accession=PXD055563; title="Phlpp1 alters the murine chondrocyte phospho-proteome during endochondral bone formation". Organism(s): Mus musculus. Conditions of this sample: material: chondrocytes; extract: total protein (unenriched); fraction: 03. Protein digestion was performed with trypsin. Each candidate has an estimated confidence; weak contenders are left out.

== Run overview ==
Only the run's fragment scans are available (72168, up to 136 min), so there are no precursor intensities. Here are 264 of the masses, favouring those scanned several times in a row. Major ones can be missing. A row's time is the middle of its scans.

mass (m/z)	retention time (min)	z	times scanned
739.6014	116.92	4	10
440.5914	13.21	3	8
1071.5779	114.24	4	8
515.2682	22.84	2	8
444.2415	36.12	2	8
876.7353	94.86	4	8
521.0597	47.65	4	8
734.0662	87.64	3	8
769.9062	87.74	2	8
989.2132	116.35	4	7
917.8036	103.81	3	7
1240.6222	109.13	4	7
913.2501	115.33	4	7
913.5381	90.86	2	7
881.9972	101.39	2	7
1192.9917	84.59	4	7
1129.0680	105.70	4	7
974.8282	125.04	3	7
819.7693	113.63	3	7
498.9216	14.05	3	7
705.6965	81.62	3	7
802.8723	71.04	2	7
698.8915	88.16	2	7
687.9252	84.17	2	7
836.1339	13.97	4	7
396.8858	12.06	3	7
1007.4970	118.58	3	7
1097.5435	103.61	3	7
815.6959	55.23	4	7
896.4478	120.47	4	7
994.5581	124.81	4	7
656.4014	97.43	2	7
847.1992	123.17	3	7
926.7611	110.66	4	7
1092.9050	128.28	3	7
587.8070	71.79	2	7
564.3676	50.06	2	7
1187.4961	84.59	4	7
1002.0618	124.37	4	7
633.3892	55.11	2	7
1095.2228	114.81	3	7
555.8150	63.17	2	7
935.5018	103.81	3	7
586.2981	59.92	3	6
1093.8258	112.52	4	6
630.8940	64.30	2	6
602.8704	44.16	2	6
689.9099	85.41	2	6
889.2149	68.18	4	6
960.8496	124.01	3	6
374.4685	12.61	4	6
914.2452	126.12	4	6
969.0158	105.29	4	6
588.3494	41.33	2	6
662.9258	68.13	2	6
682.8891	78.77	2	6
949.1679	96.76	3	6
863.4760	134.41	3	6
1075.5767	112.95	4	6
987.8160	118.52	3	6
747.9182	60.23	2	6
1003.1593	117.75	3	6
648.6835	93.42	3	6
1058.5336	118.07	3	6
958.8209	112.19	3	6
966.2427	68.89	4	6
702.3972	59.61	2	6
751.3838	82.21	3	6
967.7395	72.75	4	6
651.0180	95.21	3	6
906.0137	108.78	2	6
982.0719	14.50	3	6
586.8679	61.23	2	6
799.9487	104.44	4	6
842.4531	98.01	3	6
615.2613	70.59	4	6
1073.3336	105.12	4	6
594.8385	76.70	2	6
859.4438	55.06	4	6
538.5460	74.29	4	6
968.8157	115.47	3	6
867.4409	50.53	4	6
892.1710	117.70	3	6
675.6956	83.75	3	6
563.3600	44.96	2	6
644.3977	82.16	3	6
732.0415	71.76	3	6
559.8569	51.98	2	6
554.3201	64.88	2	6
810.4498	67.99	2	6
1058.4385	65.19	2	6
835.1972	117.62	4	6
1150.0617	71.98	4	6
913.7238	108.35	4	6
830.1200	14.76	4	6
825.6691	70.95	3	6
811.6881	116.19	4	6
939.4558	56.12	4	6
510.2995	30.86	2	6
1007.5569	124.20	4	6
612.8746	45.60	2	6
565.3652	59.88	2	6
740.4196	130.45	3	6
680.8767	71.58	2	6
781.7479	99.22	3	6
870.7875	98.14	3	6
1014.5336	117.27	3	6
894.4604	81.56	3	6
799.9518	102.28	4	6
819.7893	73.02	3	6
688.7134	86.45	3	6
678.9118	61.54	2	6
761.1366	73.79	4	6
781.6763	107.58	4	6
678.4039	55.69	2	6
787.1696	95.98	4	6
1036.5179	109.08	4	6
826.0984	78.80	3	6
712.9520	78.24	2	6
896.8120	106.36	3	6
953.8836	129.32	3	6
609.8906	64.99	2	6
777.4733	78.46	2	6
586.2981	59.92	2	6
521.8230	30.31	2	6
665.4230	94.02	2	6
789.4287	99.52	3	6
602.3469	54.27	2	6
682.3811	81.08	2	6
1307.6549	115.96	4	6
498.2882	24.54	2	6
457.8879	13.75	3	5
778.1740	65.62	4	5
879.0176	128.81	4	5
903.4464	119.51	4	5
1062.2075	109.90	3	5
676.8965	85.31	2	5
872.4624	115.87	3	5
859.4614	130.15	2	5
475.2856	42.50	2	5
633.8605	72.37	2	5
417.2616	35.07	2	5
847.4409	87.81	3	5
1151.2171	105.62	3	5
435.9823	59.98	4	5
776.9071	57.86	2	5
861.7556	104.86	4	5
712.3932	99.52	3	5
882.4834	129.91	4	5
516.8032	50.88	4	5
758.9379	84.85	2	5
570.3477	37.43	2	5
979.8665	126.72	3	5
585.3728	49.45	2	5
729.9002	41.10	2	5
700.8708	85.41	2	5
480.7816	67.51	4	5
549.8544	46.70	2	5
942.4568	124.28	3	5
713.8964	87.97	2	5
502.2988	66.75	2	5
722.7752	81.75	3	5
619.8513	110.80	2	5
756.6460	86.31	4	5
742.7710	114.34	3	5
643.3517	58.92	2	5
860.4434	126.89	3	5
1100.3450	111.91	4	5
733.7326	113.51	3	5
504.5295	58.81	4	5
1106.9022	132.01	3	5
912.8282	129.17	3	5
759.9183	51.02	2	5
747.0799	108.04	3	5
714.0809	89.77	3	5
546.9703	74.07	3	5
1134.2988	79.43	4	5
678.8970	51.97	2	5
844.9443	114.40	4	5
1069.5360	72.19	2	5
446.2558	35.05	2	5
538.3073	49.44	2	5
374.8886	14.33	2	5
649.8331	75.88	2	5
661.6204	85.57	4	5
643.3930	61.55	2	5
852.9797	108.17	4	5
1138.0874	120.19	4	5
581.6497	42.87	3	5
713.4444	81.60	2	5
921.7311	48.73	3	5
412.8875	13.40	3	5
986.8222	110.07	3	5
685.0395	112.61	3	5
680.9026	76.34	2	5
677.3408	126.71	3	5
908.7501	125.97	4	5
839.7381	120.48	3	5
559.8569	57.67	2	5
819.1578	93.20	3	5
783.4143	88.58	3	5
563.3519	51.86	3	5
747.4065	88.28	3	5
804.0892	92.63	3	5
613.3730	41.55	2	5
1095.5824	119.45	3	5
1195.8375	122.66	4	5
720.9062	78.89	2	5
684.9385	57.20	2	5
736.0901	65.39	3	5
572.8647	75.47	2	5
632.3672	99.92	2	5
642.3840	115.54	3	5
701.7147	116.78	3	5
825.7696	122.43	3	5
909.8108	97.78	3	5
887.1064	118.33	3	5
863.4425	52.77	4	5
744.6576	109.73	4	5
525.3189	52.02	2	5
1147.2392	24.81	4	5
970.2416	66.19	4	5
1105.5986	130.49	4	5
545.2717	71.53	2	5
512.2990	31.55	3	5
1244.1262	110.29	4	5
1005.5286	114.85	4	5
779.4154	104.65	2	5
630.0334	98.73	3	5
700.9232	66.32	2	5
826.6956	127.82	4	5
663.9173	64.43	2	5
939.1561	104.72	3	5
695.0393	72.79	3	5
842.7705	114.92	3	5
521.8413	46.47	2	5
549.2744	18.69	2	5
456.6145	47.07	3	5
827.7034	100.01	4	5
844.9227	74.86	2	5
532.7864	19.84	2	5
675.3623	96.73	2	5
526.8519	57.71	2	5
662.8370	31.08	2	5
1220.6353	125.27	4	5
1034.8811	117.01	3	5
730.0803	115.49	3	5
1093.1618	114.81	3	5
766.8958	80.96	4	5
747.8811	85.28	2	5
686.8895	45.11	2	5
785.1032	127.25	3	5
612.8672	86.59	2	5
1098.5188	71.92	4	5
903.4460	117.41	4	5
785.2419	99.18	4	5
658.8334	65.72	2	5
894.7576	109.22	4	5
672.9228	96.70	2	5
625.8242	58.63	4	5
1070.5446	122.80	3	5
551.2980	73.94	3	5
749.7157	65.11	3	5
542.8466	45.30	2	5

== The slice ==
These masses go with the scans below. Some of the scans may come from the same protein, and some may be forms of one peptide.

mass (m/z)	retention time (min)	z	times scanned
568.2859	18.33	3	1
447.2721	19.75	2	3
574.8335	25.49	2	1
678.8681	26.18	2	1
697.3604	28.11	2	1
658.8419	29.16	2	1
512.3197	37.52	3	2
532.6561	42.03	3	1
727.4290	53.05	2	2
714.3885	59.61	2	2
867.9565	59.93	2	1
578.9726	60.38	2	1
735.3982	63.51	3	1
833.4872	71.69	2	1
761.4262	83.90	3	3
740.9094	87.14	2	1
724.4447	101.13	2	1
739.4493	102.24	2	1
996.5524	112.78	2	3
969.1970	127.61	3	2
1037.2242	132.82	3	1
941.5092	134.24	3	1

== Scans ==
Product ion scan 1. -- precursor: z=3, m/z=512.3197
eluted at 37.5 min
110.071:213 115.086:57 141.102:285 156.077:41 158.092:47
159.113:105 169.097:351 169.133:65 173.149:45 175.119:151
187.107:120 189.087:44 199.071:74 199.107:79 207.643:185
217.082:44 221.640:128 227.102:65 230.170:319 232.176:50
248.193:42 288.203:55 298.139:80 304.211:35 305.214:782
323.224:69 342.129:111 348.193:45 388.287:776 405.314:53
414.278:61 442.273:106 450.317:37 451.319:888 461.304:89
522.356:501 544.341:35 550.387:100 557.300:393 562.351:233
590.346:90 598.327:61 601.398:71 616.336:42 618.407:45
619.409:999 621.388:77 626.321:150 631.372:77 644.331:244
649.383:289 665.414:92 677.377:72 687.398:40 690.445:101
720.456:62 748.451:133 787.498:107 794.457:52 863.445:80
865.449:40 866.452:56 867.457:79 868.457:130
Ions assigned:
- y1 +K[+304.2071], 451.32
- y2 +A, 522.36
- y3 +P, 619.41
- y4 +A, 690.45
- y5 +P, 787.50
- b2 +VS, 187.11
- b4 +EK[+304.2071], 748.45
- y3-H2O, 601.40
- b2-H2O, 169.10
- b3-H2O, 298.14
- a2, 159.11
- a4, 720.46
- internal SEK[+304.2071]-H2O, 631.37
- internal SEK[+304.2071], 649.38
- tag ion, 305.21
Sequence: VSEK[+304.2071]PAPAK[+304.2071]
Conf.: 0.99

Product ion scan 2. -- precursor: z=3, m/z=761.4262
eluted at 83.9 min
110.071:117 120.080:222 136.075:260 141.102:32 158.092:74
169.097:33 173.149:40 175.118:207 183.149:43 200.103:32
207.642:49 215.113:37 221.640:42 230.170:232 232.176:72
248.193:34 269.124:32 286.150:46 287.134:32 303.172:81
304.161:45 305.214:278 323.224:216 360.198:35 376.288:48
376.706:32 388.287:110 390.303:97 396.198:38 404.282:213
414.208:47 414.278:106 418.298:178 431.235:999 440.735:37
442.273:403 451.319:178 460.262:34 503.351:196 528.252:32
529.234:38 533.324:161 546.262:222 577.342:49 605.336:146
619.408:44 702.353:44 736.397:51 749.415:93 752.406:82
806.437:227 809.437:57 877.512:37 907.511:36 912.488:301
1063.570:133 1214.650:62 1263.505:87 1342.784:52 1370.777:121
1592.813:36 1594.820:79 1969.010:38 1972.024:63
Ions assigned:
- y1 +R, 175.12
- y3 +QG, 360.20
- y4 +A, 431.24
- y5 +N[+0.9840], 546.26
- y7 +GV, 702.35
- y9 +PL, 912.49
- b1 +[+304.2071]-I, 418.30
- b2 +D, 533.32
- b4 +FE, 809.44
- b6 +K[+304.2071]E, 1370.78
- y1-NH3, 158.09
- y2-NH3, 215.11
- y4-NH3, 414.21
- y5-NH3, 529.23
- a1, 390.30
- a6, 1342.78
- imm F, 120.08
- tag ion, 305.21
Sequence: [+304.2071]-IDFEK[+304.2071]EPLGVN[+0.9840]AQGR
Conf.: 0.99

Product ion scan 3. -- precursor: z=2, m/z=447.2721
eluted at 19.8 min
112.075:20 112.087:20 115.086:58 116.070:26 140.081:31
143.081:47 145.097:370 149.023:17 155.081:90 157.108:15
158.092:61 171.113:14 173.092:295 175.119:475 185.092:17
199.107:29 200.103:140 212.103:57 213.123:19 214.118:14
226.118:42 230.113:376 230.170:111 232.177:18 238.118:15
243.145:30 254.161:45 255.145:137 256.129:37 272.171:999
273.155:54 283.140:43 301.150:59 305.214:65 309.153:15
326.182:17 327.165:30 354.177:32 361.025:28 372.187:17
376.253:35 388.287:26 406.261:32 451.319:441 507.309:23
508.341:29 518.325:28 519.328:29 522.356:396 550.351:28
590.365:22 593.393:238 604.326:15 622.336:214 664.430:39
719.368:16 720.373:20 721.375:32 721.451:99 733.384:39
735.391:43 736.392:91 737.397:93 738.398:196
Ions assigned:
- y1 +K[+304.2071], 451.32
- y2 +A, 522.36
- y3 +A, 593.39
- y4 +A, 664.43
- y5 +G, 721.45
- b2 +TA, 173.09
- b3 +G, 230.11
- b4 +A, 301.15
- b5 +A, 372.19
- b2-H2O, 155.08
- b3-H2O, 212.10
- b4-H2O, 283.14
- b5-H2O, 354.18
- a2, 145.10
- a4, 273.16
- internal AA-CO, 115.09
- internal AA, 143.08
- internal AGA, 200.10
- internal AAA, 214.12
- tag ion, 305.21
Sequence: TAGAAAK[+304.2071]
Conf.: 0.98

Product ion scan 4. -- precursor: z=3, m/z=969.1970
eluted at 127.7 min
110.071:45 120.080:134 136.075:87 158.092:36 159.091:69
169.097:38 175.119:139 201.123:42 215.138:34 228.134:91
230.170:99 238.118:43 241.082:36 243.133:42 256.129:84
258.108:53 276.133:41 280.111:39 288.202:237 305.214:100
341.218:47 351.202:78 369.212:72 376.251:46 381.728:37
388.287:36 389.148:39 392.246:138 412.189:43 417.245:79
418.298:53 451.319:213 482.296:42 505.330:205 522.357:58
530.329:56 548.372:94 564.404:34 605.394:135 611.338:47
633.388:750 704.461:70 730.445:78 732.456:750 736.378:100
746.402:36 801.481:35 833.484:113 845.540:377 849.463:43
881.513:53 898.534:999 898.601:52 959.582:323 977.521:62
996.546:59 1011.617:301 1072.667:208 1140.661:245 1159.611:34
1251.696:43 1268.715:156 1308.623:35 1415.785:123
Ions assigned:
- y1 +R, 175.12
- y2 +L, 288.20
- y3 +E, 417.25
- y4 +L, 530.33
- y6 +SL, 730.45
- y7 +A, 801.48
- y8 +P, 898.53
- y9 +L, 1011.62
- y10 +E, 1140.66
- y11 +Q, 1268.72
- y12 +F, 1415.79
- b1 +[+304.2071]-S, 392.25
- b2 +L, 505.33
- b3 +Q, 633.39
- b4 +V, 732.46
- b5 +L, 845.54
- b6 +N, 959.58
- b7 +L, 1072.67
- y1-NH3, 158.09
- y8-NH3, 881.51
- y11-NH3, 1251.70
- a3, 605.39
- a4, 704.46
- internal PA, 169.10
- internal LS, 201.12
- internal EL-CO, 215.14
- internal QV, 228.13
- internal PAS-H2O, 238.12
- internal EL, 243.13
- internal PAS, 256.13
- internal QE, 258.11
- internal FQ, 276.13
- internal LQV, 341.22
- internal LPAS, 369.21
- internal PASLL, 482.30
- internal PASLLE, 611.34
- imm F, 120.08
- tag ion, 305.21
Sequence: [+304.2071]-SLQVLNLSGNC[+57.0215]FQELPASLLELR
Conf.: 0.99

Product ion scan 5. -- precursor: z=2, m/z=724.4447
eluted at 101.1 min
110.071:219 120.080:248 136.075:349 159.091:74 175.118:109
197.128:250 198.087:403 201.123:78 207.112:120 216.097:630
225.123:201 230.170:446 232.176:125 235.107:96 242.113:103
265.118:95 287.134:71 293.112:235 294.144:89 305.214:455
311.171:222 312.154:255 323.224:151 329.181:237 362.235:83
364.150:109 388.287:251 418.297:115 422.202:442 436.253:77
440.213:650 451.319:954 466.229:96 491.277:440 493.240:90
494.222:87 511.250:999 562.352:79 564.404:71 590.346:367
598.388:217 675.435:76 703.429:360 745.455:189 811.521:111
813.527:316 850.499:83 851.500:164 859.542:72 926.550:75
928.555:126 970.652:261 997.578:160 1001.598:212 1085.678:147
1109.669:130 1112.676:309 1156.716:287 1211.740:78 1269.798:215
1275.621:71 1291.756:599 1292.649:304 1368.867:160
Ions assigned:
- y1 +K[+304.2071], 451.32
- y2 +F, 598.39
- y3 +F, 745.46
- b1 +[+304.2071]-G, 362.24
- b2 +E, 491.28
- b3 +V, 590.35
- b4 +L, 703.43
- b5 +F, 850.50
- a3, 562.35
- a4, 675.44
- imm F, 120.08
- tag ion, 305.21
Sequence: [+304.2071]-GEVLFFK[+304.2071]
Conf.: 0.85
Also possible: [+304.2071]-GEVIFFK[+304.2071] (0.15)
Mass alone cannot separate the I and L versions.

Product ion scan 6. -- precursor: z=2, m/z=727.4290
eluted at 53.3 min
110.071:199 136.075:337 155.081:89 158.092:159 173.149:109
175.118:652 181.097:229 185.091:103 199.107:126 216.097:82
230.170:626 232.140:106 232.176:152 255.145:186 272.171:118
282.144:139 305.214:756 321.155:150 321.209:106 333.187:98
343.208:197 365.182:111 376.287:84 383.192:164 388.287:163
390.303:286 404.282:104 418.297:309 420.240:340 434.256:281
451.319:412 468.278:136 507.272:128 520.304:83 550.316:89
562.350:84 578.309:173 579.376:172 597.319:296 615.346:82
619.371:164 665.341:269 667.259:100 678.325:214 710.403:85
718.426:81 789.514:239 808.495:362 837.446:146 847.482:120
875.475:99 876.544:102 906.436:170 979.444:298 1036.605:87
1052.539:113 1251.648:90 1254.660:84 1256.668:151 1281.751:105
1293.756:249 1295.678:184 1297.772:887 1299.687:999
Ions assigned:
- y1 +K[+304.2071], 451.32
- y2 +Q, 579.38
- y4 +PI, 789.51
- y5 +S, 876.54
- b1 +[+304.2071]-D, 420.24
- b2 +S, 507.27
- b3 +A, 578.31
- b4 +S, 665.34
- b6 +PI, 875.48
- y2-NH3, 562.35
- a3, 550.32
- a6, 847.48
- prec-H2O++, 718.43
- tag ion, 305.21
Sequence: [+304.2071]-DSASPIQK[+304.2071]
Conf.: 0.99

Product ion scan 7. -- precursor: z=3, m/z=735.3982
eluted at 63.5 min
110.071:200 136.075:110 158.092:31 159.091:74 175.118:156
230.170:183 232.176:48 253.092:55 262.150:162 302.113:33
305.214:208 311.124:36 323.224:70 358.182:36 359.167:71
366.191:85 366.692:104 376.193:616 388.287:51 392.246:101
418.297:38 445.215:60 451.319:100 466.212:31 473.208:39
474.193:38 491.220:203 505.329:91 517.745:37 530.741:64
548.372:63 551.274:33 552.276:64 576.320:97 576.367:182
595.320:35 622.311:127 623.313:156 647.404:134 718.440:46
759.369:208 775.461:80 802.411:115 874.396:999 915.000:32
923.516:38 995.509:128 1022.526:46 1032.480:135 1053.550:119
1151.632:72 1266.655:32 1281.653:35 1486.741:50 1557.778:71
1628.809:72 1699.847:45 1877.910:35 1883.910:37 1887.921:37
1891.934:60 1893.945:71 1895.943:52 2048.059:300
Ions assigned:
- y1 +R, 175.12
- y2 +S, 262.15
- y3 +N, 376.19
- y4 +N[+0.9840], 491.22
- y5 +K[+304.2071], 923.52
- y7 +VE, 1151.63
- y7++, 576.32
- y8 +D, 1266.66
- y10 +GY, 1486.74
- y11 +A, 1557.78
- y12 +A, 1628.81
- y13 +A, 1699.85
- b1 +[+304.2071]-S, 392.25
- b2 +L, 505.33
- b3 +A, 576.37
- b4 +A, 647.40
- b5 +A, 718.44
- b6 +G, 775.46
- b8 +YD, 1053.55
- b10 +VE, 1281.65
- b12++ +K[+304.2071]N[+0.9840], 915.00
- y1-NH3, 158.09
- y3-H2O, 358.18
- y3-NH3, 359.17
- y4-H2O, 473.21
- y4-NH3, 474.19
- a3, 548.37
- imm Y, 136.08
- tag ion, 305.21
Sequence: [+304.2071]-SLAAAGYDVEK[+304.2071]N[+0.9840]NSR
Conf.: 0.99

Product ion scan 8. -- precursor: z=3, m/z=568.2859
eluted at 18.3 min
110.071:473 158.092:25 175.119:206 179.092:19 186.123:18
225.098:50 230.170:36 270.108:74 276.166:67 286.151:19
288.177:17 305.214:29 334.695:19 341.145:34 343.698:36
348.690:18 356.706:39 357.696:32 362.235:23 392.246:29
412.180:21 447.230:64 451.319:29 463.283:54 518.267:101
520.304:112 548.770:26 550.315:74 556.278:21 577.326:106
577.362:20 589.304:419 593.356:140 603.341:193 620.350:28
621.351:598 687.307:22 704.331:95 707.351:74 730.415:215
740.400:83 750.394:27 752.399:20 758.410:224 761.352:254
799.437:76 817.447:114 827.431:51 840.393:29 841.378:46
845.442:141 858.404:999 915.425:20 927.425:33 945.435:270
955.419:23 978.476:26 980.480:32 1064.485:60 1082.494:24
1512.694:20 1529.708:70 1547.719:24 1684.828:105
Ions assigned:
- y1 +R, 175.12
- y4 +GSQ, 447.23
- y5 +A, 518.27
- y6 +A, 589.30
- y7 +D, 704.33
- y8 +G, 761.35
- y9 +P, 858.40
- y10 +S, 945.44
- y11 +H, 1082.49
- b1 +[+304.2071]-G, 362.24
- b2 +T, 463.28
- b3 +G, 520.30
- b4 +T, 621.35
- b5 +H, 758.41
- b6 +S, 845.44
- y1-NH3, 158.09
- y2-NH3, 286.15
- y7-NH3, 687.31
- y9-H2O, 840.39
- y9-NH3, 841.38
- y10-H2O, 927.43
- y11-H2O, 1064.49
- b4-H2O, 603.34
- b5-H2O, 740.40
- b6-H2O, 827.43
- b9-H2O++, 548.77
- a4, 593.36
- a5, 730.42
- a6, 817.45
- internal HS, 225.10
- internal PGD, 270.11
- internal PGDA, 341.15
- internal PGDAA, 412.18
- imm H, 110.07
- tag ion, 305.21
Sequence: [+304.2071]-GTGTHSPGDAAGSQR
Conf.: 0.99

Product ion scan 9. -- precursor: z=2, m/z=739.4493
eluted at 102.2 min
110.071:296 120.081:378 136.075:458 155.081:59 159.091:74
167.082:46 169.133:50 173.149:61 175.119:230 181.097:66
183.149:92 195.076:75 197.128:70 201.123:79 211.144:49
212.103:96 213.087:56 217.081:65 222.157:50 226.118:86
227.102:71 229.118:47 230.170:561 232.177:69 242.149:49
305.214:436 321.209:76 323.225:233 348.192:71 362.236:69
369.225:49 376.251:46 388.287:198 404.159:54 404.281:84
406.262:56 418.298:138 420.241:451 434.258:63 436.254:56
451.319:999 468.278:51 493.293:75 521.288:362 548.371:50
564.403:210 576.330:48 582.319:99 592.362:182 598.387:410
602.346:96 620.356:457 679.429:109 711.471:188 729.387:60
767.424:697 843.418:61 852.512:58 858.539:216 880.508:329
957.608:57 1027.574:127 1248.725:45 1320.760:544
Ions assigned:
- y1 +K[+304.2071], 451.32
- y2 +F, 598.39
- y3 +I, 711.47
- y4 +F, 858.54
- y5 +V, 957.61
- b1 +[+304.2071]-D, 420.24
- b2 +T, 521.29
- b3 +V, 620.36
- b4 +F, 767.42
- b5 +I, 880.51
- b6 +F, 1027.57
- b3-H2O, 602.35
- a2, 493.29
- a3, 592.36
- a5, 852.51
- internal TV, 201.12
- internal TVF, 348.19
- imm F, 120.08
- tag ion, 305.21
Sequence: [+304.2071]-DTVFIFK[+304.2071]
Conf.: 0.99

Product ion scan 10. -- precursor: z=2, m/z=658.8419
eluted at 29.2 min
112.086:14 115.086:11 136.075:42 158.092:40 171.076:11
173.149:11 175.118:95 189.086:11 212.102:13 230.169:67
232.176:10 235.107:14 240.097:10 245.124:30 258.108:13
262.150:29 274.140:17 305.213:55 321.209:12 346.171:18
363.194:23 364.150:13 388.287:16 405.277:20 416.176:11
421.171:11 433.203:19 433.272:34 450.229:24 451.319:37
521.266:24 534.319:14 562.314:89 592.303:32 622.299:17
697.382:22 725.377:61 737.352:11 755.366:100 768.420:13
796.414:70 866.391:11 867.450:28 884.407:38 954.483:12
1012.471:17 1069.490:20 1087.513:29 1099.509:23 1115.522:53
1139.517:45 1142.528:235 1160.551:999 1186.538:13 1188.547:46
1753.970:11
Ions assigned:
- y1 +R, 175.12
- y2 +S, 262.15
- y3 +T, 363.19
- y4 +S, 450.23
- y5 +A, 521.27
- y6 +A, 592.30
- y7 +Y, 755.37
- y8 +E, 884.41
- b1 +[+304.2071]-Q, 433.27
- b2 +E, 562.31
- b3 +Y, 725.38
- b4 +A, 796.41
- b5 +A, 867.45
- b6 +S, 954.48
- y1-NH3, 158.09
- y2-NH3, 245.12
- y3-NH3, 346.17
- y4-NH3, 433.20
- y7-H2O, 737.35
- y8-H2O, 866.39
- a1, 405.28
- a2, 534.32
- a3, 697.38
- a4, 768.42
- internal EYA, 364.15
- imm R-NH3, 112.09
- imm Y, 136.08
- tag ion, 305.21
Sequence: [+304.2071]-QEYAASTSR
Conf.: 0.99

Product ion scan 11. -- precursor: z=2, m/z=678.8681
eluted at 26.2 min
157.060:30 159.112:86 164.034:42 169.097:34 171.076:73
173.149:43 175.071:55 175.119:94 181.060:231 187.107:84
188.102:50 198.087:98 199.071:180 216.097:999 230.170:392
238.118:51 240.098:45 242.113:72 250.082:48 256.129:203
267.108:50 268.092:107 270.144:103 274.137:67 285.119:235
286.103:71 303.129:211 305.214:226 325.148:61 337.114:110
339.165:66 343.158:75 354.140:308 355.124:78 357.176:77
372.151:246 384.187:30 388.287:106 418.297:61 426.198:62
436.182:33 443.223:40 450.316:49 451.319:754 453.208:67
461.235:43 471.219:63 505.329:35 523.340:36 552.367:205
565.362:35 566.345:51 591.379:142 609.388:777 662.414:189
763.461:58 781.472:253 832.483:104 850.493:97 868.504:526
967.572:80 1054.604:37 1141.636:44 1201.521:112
Ions assigned:
- y1 +K[+304.2071], 451.32
- y2 +T, 552.37
- y3 +G, 609.39
- y5 +TA, 781.47
- y6 +S, 868.50
- y7 +V, 967.57
- y8 +S, 1054.60
- y9 +S, 1141.64
- b2 +SQ, 216.10
- b3 +S, 303.13
- y3-H2O, 591.38
- y4-H2O, 662.41
- y5-H2O, 763.46
- y6-H2O, 850.49
- b2-H2O, 198.09
- b2-NH3, 199.07
- b3-H2O, 285.12
- b3-NH3, 286.10
- b4-H2O, 372.15
- b5-H2O, 471.22
- a2, 188.10
- internal SS-H2O, 157.06
- internal SV-CO, 159.11
- internal SV-H2O, 169.10
- internal SS, 175.07
- internal SV, 187.11
- internal SSV-H2O, 256.13
- internal SSV, 274.14
- tag ion, 305.21
Sequence: SQSSVSTAGTK[+304.2071]
Conf.: 0.99

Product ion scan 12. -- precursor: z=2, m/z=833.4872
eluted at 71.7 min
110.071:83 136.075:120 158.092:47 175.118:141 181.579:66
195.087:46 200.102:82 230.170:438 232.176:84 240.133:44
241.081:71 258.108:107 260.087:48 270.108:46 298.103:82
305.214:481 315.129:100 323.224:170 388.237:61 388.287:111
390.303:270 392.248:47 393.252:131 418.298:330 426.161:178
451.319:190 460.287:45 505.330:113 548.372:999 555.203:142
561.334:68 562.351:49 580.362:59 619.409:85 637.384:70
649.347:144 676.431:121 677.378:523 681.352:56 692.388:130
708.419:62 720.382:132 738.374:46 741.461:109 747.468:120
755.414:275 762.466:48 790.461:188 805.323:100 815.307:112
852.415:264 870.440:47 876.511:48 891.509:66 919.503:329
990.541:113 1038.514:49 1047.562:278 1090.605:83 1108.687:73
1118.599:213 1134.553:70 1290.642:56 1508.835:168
Ions assigned:
- y1 +K[+304.2071], 451.32
- y2 +P, 548.37
- y3 +A, 619.41
- y4 +G, 676.43
- y5 +A, 747.47
- y6 +E, 876.51
- b1 +[+304.2071]-L, 418.30
- b2 +S, 505.33
- b3 +G, 562.35
- b4 +D, 677.38
- b5 +L, 790.46
- b6 +E, 919.50
- b7 +A, 990.54
- b8 +G, 1047.56
- b9 +A, 1118.60
- a1, 390.30
- a5, 762.47
- a6, 891.51
- a9, 1090.61
- internal AGA, 200.10
- internal EAG, 258.11
- internal SGD, 260.09
- tag ion, 305.21
Sequence: [+304.2071]-LSGDLEAGAPK[+304.2071]
Conf.: 0.99

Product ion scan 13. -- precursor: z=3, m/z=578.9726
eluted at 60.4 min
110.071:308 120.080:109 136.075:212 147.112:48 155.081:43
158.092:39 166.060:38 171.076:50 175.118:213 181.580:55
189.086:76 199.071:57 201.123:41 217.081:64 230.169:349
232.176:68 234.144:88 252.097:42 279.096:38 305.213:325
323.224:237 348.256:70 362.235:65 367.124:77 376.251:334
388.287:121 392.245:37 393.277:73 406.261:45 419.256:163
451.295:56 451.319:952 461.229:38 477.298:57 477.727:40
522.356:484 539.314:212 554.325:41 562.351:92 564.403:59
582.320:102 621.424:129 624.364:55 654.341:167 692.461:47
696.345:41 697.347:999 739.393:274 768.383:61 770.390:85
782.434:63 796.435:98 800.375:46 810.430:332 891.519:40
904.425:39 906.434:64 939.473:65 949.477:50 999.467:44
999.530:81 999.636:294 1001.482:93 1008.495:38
Ions assigned:
- y1 +K[+304.2071], 451.32
- y4 +SEE, 796.44
- b1 +[+304.2071]-G, 362.24
- b2 +G, 419.26
- b3 +Y, 582.32
- b4 +D, 697.35
- b5 +L, 810.43
- b6 +E, 939.47
- y2-H2O, 562.35
- b7-H2O, 1008.50
- a3, 554.33
- a5, 782.43
- imm Y, 136.08
- tag ion, 305.21
Sequence: [+304.2071]-GGYDLESEEK[+304.2071]
Conf.: 0.99

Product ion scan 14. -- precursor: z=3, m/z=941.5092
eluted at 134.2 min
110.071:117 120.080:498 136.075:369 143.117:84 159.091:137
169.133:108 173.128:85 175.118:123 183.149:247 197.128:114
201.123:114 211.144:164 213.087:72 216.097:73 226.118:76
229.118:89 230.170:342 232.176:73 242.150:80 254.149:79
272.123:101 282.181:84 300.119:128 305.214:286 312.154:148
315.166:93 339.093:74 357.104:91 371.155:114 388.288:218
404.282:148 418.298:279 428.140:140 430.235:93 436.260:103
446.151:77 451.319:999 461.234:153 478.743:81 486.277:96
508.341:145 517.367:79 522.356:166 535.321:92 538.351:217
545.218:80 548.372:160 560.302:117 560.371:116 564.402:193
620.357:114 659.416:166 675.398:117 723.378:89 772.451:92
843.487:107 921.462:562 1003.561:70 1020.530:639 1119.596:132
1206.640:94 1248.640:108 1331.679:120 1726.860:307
Ions assigned:
- y1 +K[+304.2071], 451.32
- y2 +S, 538.35
- y4 +SF, 772.45
- y5 +A, 843.49
- b1 +[+304.2071]-V, 404.28
- b3 +SE, 620.36
- b5 +WD, 921.46
- b6 +V, 1020.53
- b7 +V, 1119.60
- b8 +E, 1248.64
- b9-H2O, 1331.68
- internal GDV, 272.12
- imm F, 120.08
- imm W, 159.09
- tag ion, 305.21
Sequence: [+304.2071]-VSEWDVVETIGDVFVASFSK[+304.2071]
Conf.: 0.99

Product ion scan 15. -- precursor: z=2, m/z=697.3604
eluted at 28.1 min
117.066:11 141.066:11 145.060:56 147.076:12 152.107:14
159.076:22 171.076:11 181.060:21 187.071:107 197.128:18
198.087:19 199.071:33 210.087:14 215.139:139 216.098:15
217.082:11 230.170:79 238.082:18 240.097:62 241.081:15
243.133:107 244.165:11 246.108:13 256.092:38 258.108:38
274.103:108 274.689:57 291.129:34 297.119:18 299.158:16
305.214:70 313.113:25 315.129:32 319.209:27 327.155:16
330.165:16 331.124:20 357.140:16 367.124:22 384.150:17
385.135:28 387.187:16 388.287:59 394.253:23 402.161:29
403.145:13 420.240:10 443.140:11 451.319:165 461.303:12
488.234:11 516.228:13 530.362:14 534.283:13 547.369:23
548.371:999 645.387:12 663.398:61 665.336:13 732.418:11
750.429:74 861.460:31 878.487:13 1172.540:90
Ions assigned:
- y1 +K[+304.2071], 451.32
- y2 +P, 548.37
- y3 +D, 663.40
- y4 +S, 750.43
- y5 +Q, 878.49
- b2 +LE, 243.13
- b3 +S, 330.17
- b4 +G, 387.19
- b5 +E, 516.23
- y2-H2O, 530.36
- y3-H2O, 645.39
- y4-H2O, 732.42
- y5-NH3, 861.46
- a2, 215.14
- a5, 488.23
- internal SG-CO, 117.07
- internal SG, 145.06
- internal GE-CO, 159.08
- internal GE, 187.07
- internal QS-H2O, 198.09
- internal ES-H2O, 199.07
- internal QS, 216.10
- internal ES, 217.08
- internal EQ-H2O, 240.10
- internal ESG-H2O, 256.09
- internal EQ, 258.11
- internal ESG, 274.10
- internal GEQ-H2O, 297.12
- internal QSD-H2O, 313.11
- internal GEQ, 315.13
- internal QSD, 331.12
- internal SGEQ, 402.16
- internal ESGE, 403.15
- tag ion, 305.21
Sequence: LESGEQSDPK[+304.2071]
Conf.: 0.99

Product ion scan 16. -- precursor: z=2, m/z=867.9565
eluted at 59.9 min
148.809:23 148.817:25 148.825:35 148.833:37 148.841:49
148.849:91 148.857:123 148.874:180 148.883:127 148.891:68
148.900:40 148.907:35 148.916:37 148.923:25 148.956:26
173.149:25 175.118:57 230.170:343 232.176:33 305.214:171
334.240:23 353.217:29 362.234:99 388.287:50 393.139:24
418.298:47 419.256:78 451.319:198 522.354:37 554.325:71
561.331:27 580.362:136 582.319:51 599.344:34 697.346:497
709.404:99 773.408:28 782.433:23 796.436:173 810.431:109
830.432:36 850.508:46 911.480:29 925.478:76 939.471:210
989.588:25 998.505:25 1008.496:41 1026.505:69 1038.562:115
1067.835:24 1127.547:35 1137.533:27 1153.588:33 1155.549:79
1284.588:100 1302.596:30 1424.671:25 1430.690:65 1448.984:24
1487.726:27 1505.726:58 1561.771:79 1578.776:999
Same neutral mass as scan 13, in a different charge state and at about the same time. Recurring here: that scan's b1, b2, b3, b4, b5, b6, y1 and y4.
Ions assigned:
- y1 +K[+304.2071], 451.32
- y2 +E, 580.36
- y3 +E, 709.40
- y4 +S, 796.44
- y5 +E, 925.48
- y6 +L, 1038.56
- y7 +D, 1153.59
- b1 +[+304.2071]-G, 362.23
- b2 +G, 419.26
- b3 +Y, 582.32
- b4 +D, 697.35
- b5 +L, 810.43
- b6 +E, 939.47
- b7 +S, 1026.51
- b8 +E, 1155.55
- b9 +E, 1284.59
- b7-H2O, 1008.50
- b8-H2O, 1137.53
- a1, 334.24
- a3, 554.33
- a5, 782.43
- a6, 911.48
- a7, 998.51
- a8, 1127.55
- tag ion, 305.21
Sequence: [+304.2071]-GGYDLESEEK[+304.2071]
Conf.: 0.99

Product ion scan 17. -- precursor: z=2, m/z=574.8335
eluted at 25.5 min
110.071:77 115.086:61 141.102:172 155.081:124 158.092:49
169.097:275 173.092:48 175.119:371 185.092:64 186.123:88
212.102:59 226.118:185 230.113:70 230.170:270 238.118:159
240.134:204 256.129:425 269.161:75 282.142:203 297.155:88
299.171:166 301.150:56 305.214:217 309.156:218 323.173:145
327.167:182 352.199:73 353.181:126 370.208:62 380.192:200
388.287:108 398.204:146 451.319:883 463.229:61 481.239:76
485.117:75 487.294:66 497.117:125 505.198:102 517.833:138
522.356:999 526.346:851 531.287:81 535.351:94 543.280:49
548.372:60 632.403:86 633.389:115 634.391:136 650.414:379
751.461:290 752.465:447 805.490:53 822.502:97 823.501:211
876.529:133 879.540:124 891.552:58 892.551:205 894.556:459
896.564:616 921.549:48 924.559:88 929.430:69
Ions assigned:
- y1 +K[+304.2071], 451.32
- y2 +A, 522.36
- y3 +Q, 650.41
- y4 +T, 751.46
- y5 +A, 822.50
- b3 +TGP, 256.13
- b4 +A, 327.17
- b5 +A, 398.20
- y3-H2O, 632.40
- y3-NH3, 633.39
- b3-H2O, 238.12
- b4-H2O, 309.16
- b5-H2O, 380.19
- b6-H2O, 481.24
- a4, 299.17
- a5, 370.21
- internal GPA, 226.12
- internal PAA, 240.13
- internal GPAA, 297.16
- internal ATQ, 301.15
- tag ion, 305.21
Sequence: TGPAATQAK[+304.2071]
Conf.: 0.99

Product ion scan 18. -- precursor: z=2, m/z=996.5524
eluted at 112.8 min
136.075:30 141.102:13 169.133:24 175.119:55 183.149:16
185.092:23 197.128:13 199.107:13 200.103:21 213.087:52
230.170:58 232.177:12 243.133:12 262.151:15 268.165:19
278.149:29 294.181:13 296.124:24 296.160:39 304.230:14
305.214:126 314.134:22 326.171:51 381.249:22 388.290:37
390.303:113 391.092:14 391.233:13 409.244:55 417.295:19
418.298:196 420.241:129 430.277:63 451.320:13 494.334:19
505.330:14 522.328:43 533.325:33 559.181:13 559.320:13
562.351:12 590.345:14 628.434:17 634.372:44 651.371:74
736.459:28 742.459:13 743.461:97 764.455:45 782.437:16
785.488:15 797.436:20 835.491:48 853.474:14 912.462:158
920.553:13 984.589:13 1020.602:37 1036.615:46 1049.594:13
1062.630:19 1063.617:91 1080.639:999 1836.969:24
Ions assigned:
- y1 +R, 175.12
- y4 +LAA, 430.28
- y5 +E, 559.32
- y7 +LL, 785.49
- y10 +PPT, 1080.64
- b1 +[+304.2071]-D, 420.24
- b2 +L, 533.33
- b3 +T, 634.37
- b4 +Y, 797.44
- b5 +D, 912.46
- y10-H2O, 1062.63
- y10-NH3, 1063.62
- a2, 505.33
- internal DP-CO, 185.09
- internal PT, 199.11
- internal DP, 213.09
- internal LE, 243.13
- internal PPT-H2O, 278.15
- internal PPT, 296.16
- internal PPTL, 409.24
- internal PPTLL, 522.33
- internal PPTLLE, 651.37
- imm Y, 136.08
- tag ion, 305.21
Sequence: [+304.2071]-DLTYDPPTLLELAAR
Conf.: 0.99

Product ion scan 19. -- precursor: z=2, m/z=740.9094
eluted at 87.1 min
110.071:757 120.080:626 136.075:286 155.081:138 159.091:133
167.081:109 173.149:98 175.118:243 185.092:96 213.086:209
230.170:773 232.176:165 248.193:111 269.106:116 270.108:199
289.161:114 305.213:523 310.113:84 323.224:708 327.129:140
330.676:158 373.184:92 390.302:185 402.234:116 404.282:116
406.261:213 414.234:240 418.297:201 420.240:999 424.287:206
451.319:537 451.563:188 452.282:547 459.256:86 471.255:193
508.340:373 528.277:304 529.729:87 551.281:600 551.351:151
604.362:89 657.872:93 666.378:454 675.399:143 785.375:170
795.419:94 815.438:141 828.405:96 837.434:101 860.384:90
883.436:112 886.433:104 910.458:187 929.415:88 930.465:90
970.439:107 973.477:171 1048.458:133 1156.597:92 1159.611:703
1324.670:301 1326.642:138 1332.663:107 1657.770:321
Ions assigned:
- y1 +K[+304.2071], 451.32
- y2 +G, 508.34
- y4 +FC[+57.0215], 815.44
- y5 +D, 930.47
- b1 +[+304.2071]-F, 452.28
- b2 +V, 551.35
- b3 +D, 666.38
- b5 +FC[+57.0215], 973.48
- a1, 424.29
- imm F, 120.08
- tag ion, 305.21
Sequence: [+304.2071]-FVDFC[+57.0215]GK[+304.2071]
Conf.: 0.98

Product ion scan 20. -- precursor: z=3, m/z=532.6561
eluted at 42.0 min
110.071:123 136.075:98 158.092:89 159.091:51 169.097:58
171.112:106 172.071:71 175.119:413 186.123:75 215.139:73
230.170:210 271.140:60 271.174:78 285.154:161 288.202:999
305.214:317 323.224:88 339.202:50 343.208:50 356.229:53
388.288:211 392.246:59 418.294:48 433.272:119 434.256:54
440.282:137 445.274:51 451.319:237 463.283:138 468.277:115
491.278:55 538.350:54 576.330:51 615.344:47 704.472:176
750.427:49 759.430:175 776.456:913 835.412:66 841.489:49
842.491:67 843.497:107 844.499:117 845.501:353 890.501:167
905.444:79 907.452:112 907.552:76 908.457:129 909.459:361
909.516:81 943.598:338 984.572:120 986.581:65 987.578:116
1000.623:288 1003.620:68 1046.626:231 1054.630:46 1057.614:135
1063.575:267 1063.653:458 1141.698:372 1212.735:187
Ions assigned:
- y1 +R, 175.12
- y3 +PA, 343.21
- y6 +PAK[+304.2071], 943.60
- y8 +PT, 1141.70
- y9 +A, 1212.74
- b2 +LG, 171.11
- b3 +N, 285.15
- y1-NH3, 158.09
- tag ion, 305.21
Sequence: LGNVAPTPAK[+304.2071]PAR
Conf.: 0.99

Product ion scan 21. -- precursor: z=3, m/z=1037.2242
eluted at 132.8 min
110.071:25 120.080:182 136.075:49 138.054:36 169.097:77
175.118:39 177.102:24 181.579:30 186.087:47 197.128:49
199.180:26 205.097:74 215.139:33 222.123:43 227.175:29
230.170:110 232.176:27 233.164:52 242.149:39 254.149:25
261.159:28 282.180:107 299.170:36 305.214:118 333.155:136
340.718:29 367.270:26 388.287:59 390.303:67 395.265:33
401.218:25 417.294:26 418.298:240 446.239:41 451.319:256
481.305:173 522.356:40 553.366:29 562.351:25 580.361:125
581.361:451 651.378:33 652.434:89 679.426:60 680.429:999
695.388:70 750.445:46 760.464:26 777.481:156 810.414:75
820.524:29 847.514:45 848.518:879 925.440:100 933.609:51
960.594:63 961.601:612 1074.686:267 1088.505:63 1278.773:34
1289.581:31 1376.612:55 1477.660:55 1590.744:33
Ions assigned:
- y1 +K[+304.2071], 451.32
- y2 +E, 580.36
- y3 +D, 695.39
- y4 +D, 810.41
- y5 +D, 925.44
- y6 +Y, 1088.51
- y8 +SN, 1289.58
- y9 +S, 1376.61
- y10 +T, 1477.66
- y11 +L, 1590.74
- b1 +[+304.2071]-I, 418.30
- b2 +Y, 581.36
- b3 +V, 680.43
- b4 +P, 777.48
- b5 +A, 848.52
- b6 +L, 961.60
- b7 +I, 1074.69
- b9 +FG, 1278.77
- y2-H2O, 562.35
- a1, 390.30
- a2, 553.37
- a3, 652.43
- a5, 820.52
- a6, 933.61
- internal PA, 169.10
- internal FG-CO, 177.10
- internal GQ, 186.09
- internal VP, 197.13
- internal LI-CO, 199.18
- internal FG, 205.10
- internal LT, 215.14
- internal LI, 227.18
- internal IF-CO, 233.16
- internal QL, 242.15
- internal IF, 261.16
- internal PAL, 282.18
- internal GQL, 299.17
- internal FGQ, 333.16
- internal PALI, 395.27
- internal IFGQ, 446.24
- imm F, 120.08
- imm Y, 136.08
- tag ion, 305.21
Sequence: [+304.2071]-IYVPALIFGQLLTSSNYDDDEK[+304.2071]
Conf.: 0.99

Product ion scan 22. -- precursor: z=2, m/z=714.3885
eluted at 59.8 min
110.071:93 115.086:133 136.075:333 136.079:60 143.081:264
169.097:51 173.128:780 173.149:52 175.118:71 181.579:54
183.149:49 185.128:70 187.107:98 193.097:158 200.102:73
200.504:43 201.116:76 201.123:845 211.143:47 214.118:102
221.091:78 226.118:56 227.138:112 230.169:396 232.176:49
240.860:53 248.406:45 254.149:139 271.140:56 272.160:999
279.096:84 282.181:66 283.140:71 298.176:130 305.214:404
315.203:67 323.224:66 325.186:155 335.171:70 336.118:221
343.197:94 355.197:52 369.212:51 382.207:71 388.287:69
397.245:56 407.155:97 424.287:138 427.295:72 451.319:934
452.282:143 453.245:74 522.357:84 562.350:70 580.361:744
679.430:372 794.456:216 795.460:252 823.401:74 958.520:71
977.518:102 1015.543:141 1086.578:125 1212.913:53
Ions assigned:
- y1 +K[+304.2071], 451.32
- y2 +E, 580.36
- y3 +V, 679.43
- y4 +D, 794.46
- b2 +SL, 201.12
- b3 +A, 272.16
- b4 +A, 343.20
- y2-H2O, 562.35
- b3-H2O, 254.15
- b4-H2O, 325.19
- b6-H2O, 453.25
- a2, 173.13
- a4, 315.20
- internal AA-CO, 115.09
- internal AA, 143.08
- internal LA, 185.13
- internal GY-CO, 193.10
- internal AAG, 200.10
- internal AAA, 214.12
- internal GY, 221.09
- internal AAAG, 271.14
- internal YD, 279.10
- internal GYD, 336.12
- internal AGYD, 407.16
- imm Y, 136.08
- tag ion, 305.21
Sequence: SLAAAGYDVEK[+304.2071]
Conf.: 0.99

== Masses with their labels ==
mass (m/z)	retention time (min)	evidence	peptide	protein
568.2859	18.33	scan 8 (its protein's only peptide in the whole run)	[+304.2071]-GTGTHSPGDAAGSQR	Cox4i2 (rests on one peptide)
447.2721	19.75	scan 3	TAGAAAK[+304.2071]	H1-1
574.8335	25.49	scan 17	TGPAATQAK[+304.2071]	Tcof1
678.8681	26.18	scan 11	SQSSVSTAGTK[+304.2071]	Top2a
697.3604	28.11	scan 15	LESGEQSDPK[+304.2071]	Tcof1
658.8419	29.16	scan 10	[+304.2071]-QEYAASTSR	Slain2 (or a close relative)
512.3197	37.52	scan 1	VSEK[+304.2071]PAPAK[+304.2071]	Top2a
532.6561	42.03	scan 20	LGNVAPTPAK[+304.2071]PAR	Tcof1
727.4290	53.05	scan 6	[+304.2071]-DSASPIQK[+304.2071]	Tcof1
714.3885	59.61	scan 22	SLAAAGYDVEK[+304.2071]	H1-1
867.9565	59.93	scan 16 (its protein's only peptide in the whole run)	[+304.2071]-GGYDLESEEK[+304.2071]	Hbegf (rests on one peptide)
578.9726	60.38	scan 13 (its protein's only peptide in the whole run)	[+304.2071]-GGYDLESEEK[+304.2071]	Hbegf (rests on one peptide)
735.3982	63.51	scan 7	[+304.2071]-SLAAAGYDVEK[+304.2071]N[+0.9840]NSR	H1-1
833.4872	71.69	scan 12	[+304.2071]-LSGDLEAGAPK[+304.2071]	Tcof1
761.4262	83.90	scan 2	[+304.2071]-IDFEK[+304.2071]EPLGVN[+0.9840]AQGR	Aco1
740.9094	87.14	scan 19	[+304.2071]-FVDFC[+57.0215]GK[+304.2071]	Lrrc58
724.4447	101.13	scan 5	[+304.2071]-GEVLFFK[+304.2071]	Mmp3 (or a close relative)
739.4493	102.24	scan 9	[+304.2071]-DTVFIFK[+304.2071]	Mmp3
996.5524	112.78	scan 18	[+304.2071]-DLTYDPPTLLELAAR	Lrrc58
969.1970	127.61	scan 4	[+304.2071]-SLQVLNLSGNC[+57.0215]FQELPASLLELR	Lrrc58
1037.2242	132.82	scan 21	[+304.2071]-IYVPALIFGQLLTSSNYDDDEK[+304.2071]	Top2a
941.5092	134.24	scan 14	[+304.2071]-VSEWDVVETIGDVFVASFSK[+304.2071]	Arhgef10

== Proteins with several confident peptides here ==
- Scans 1, 11 and 21: 3 peptides of DNA topoisomerase 2-alpha (Top2a, Q01320). These scans cover residues 134-155, 1419-1429 and 1447-1455 of its 1528 residues.
- Scans 3, 7 and 22: 3 peptides of Histone H1.1 (H1-1, P43275). These scans cover residues 67-81 and 138-144 of its 213 residues.
- Scans 4, 18 and 19: 3 peptides of Leucine-rich repeat-containing protein 58 (Lrrc58, Q3UGP9). These scans cover residues 116-138, 249-263 and 310-316 of its 366 residues.
- Scans 5 and 9: 2 peptides of Stromelysin-1 (Mmp3, P28862). These scans cover residues 304-310 and 350-356 of its 477 residues. 1 of the peptides could also come from a close relative.
- Scans 6, 12, 15, 17 and 20: 5 peptides of Treacle protein (Tcof1, O08784). These scans cover residues 242-254, 328-336, 1190-1200, 1261-1270 and 1300-1307 of its 1320 residues.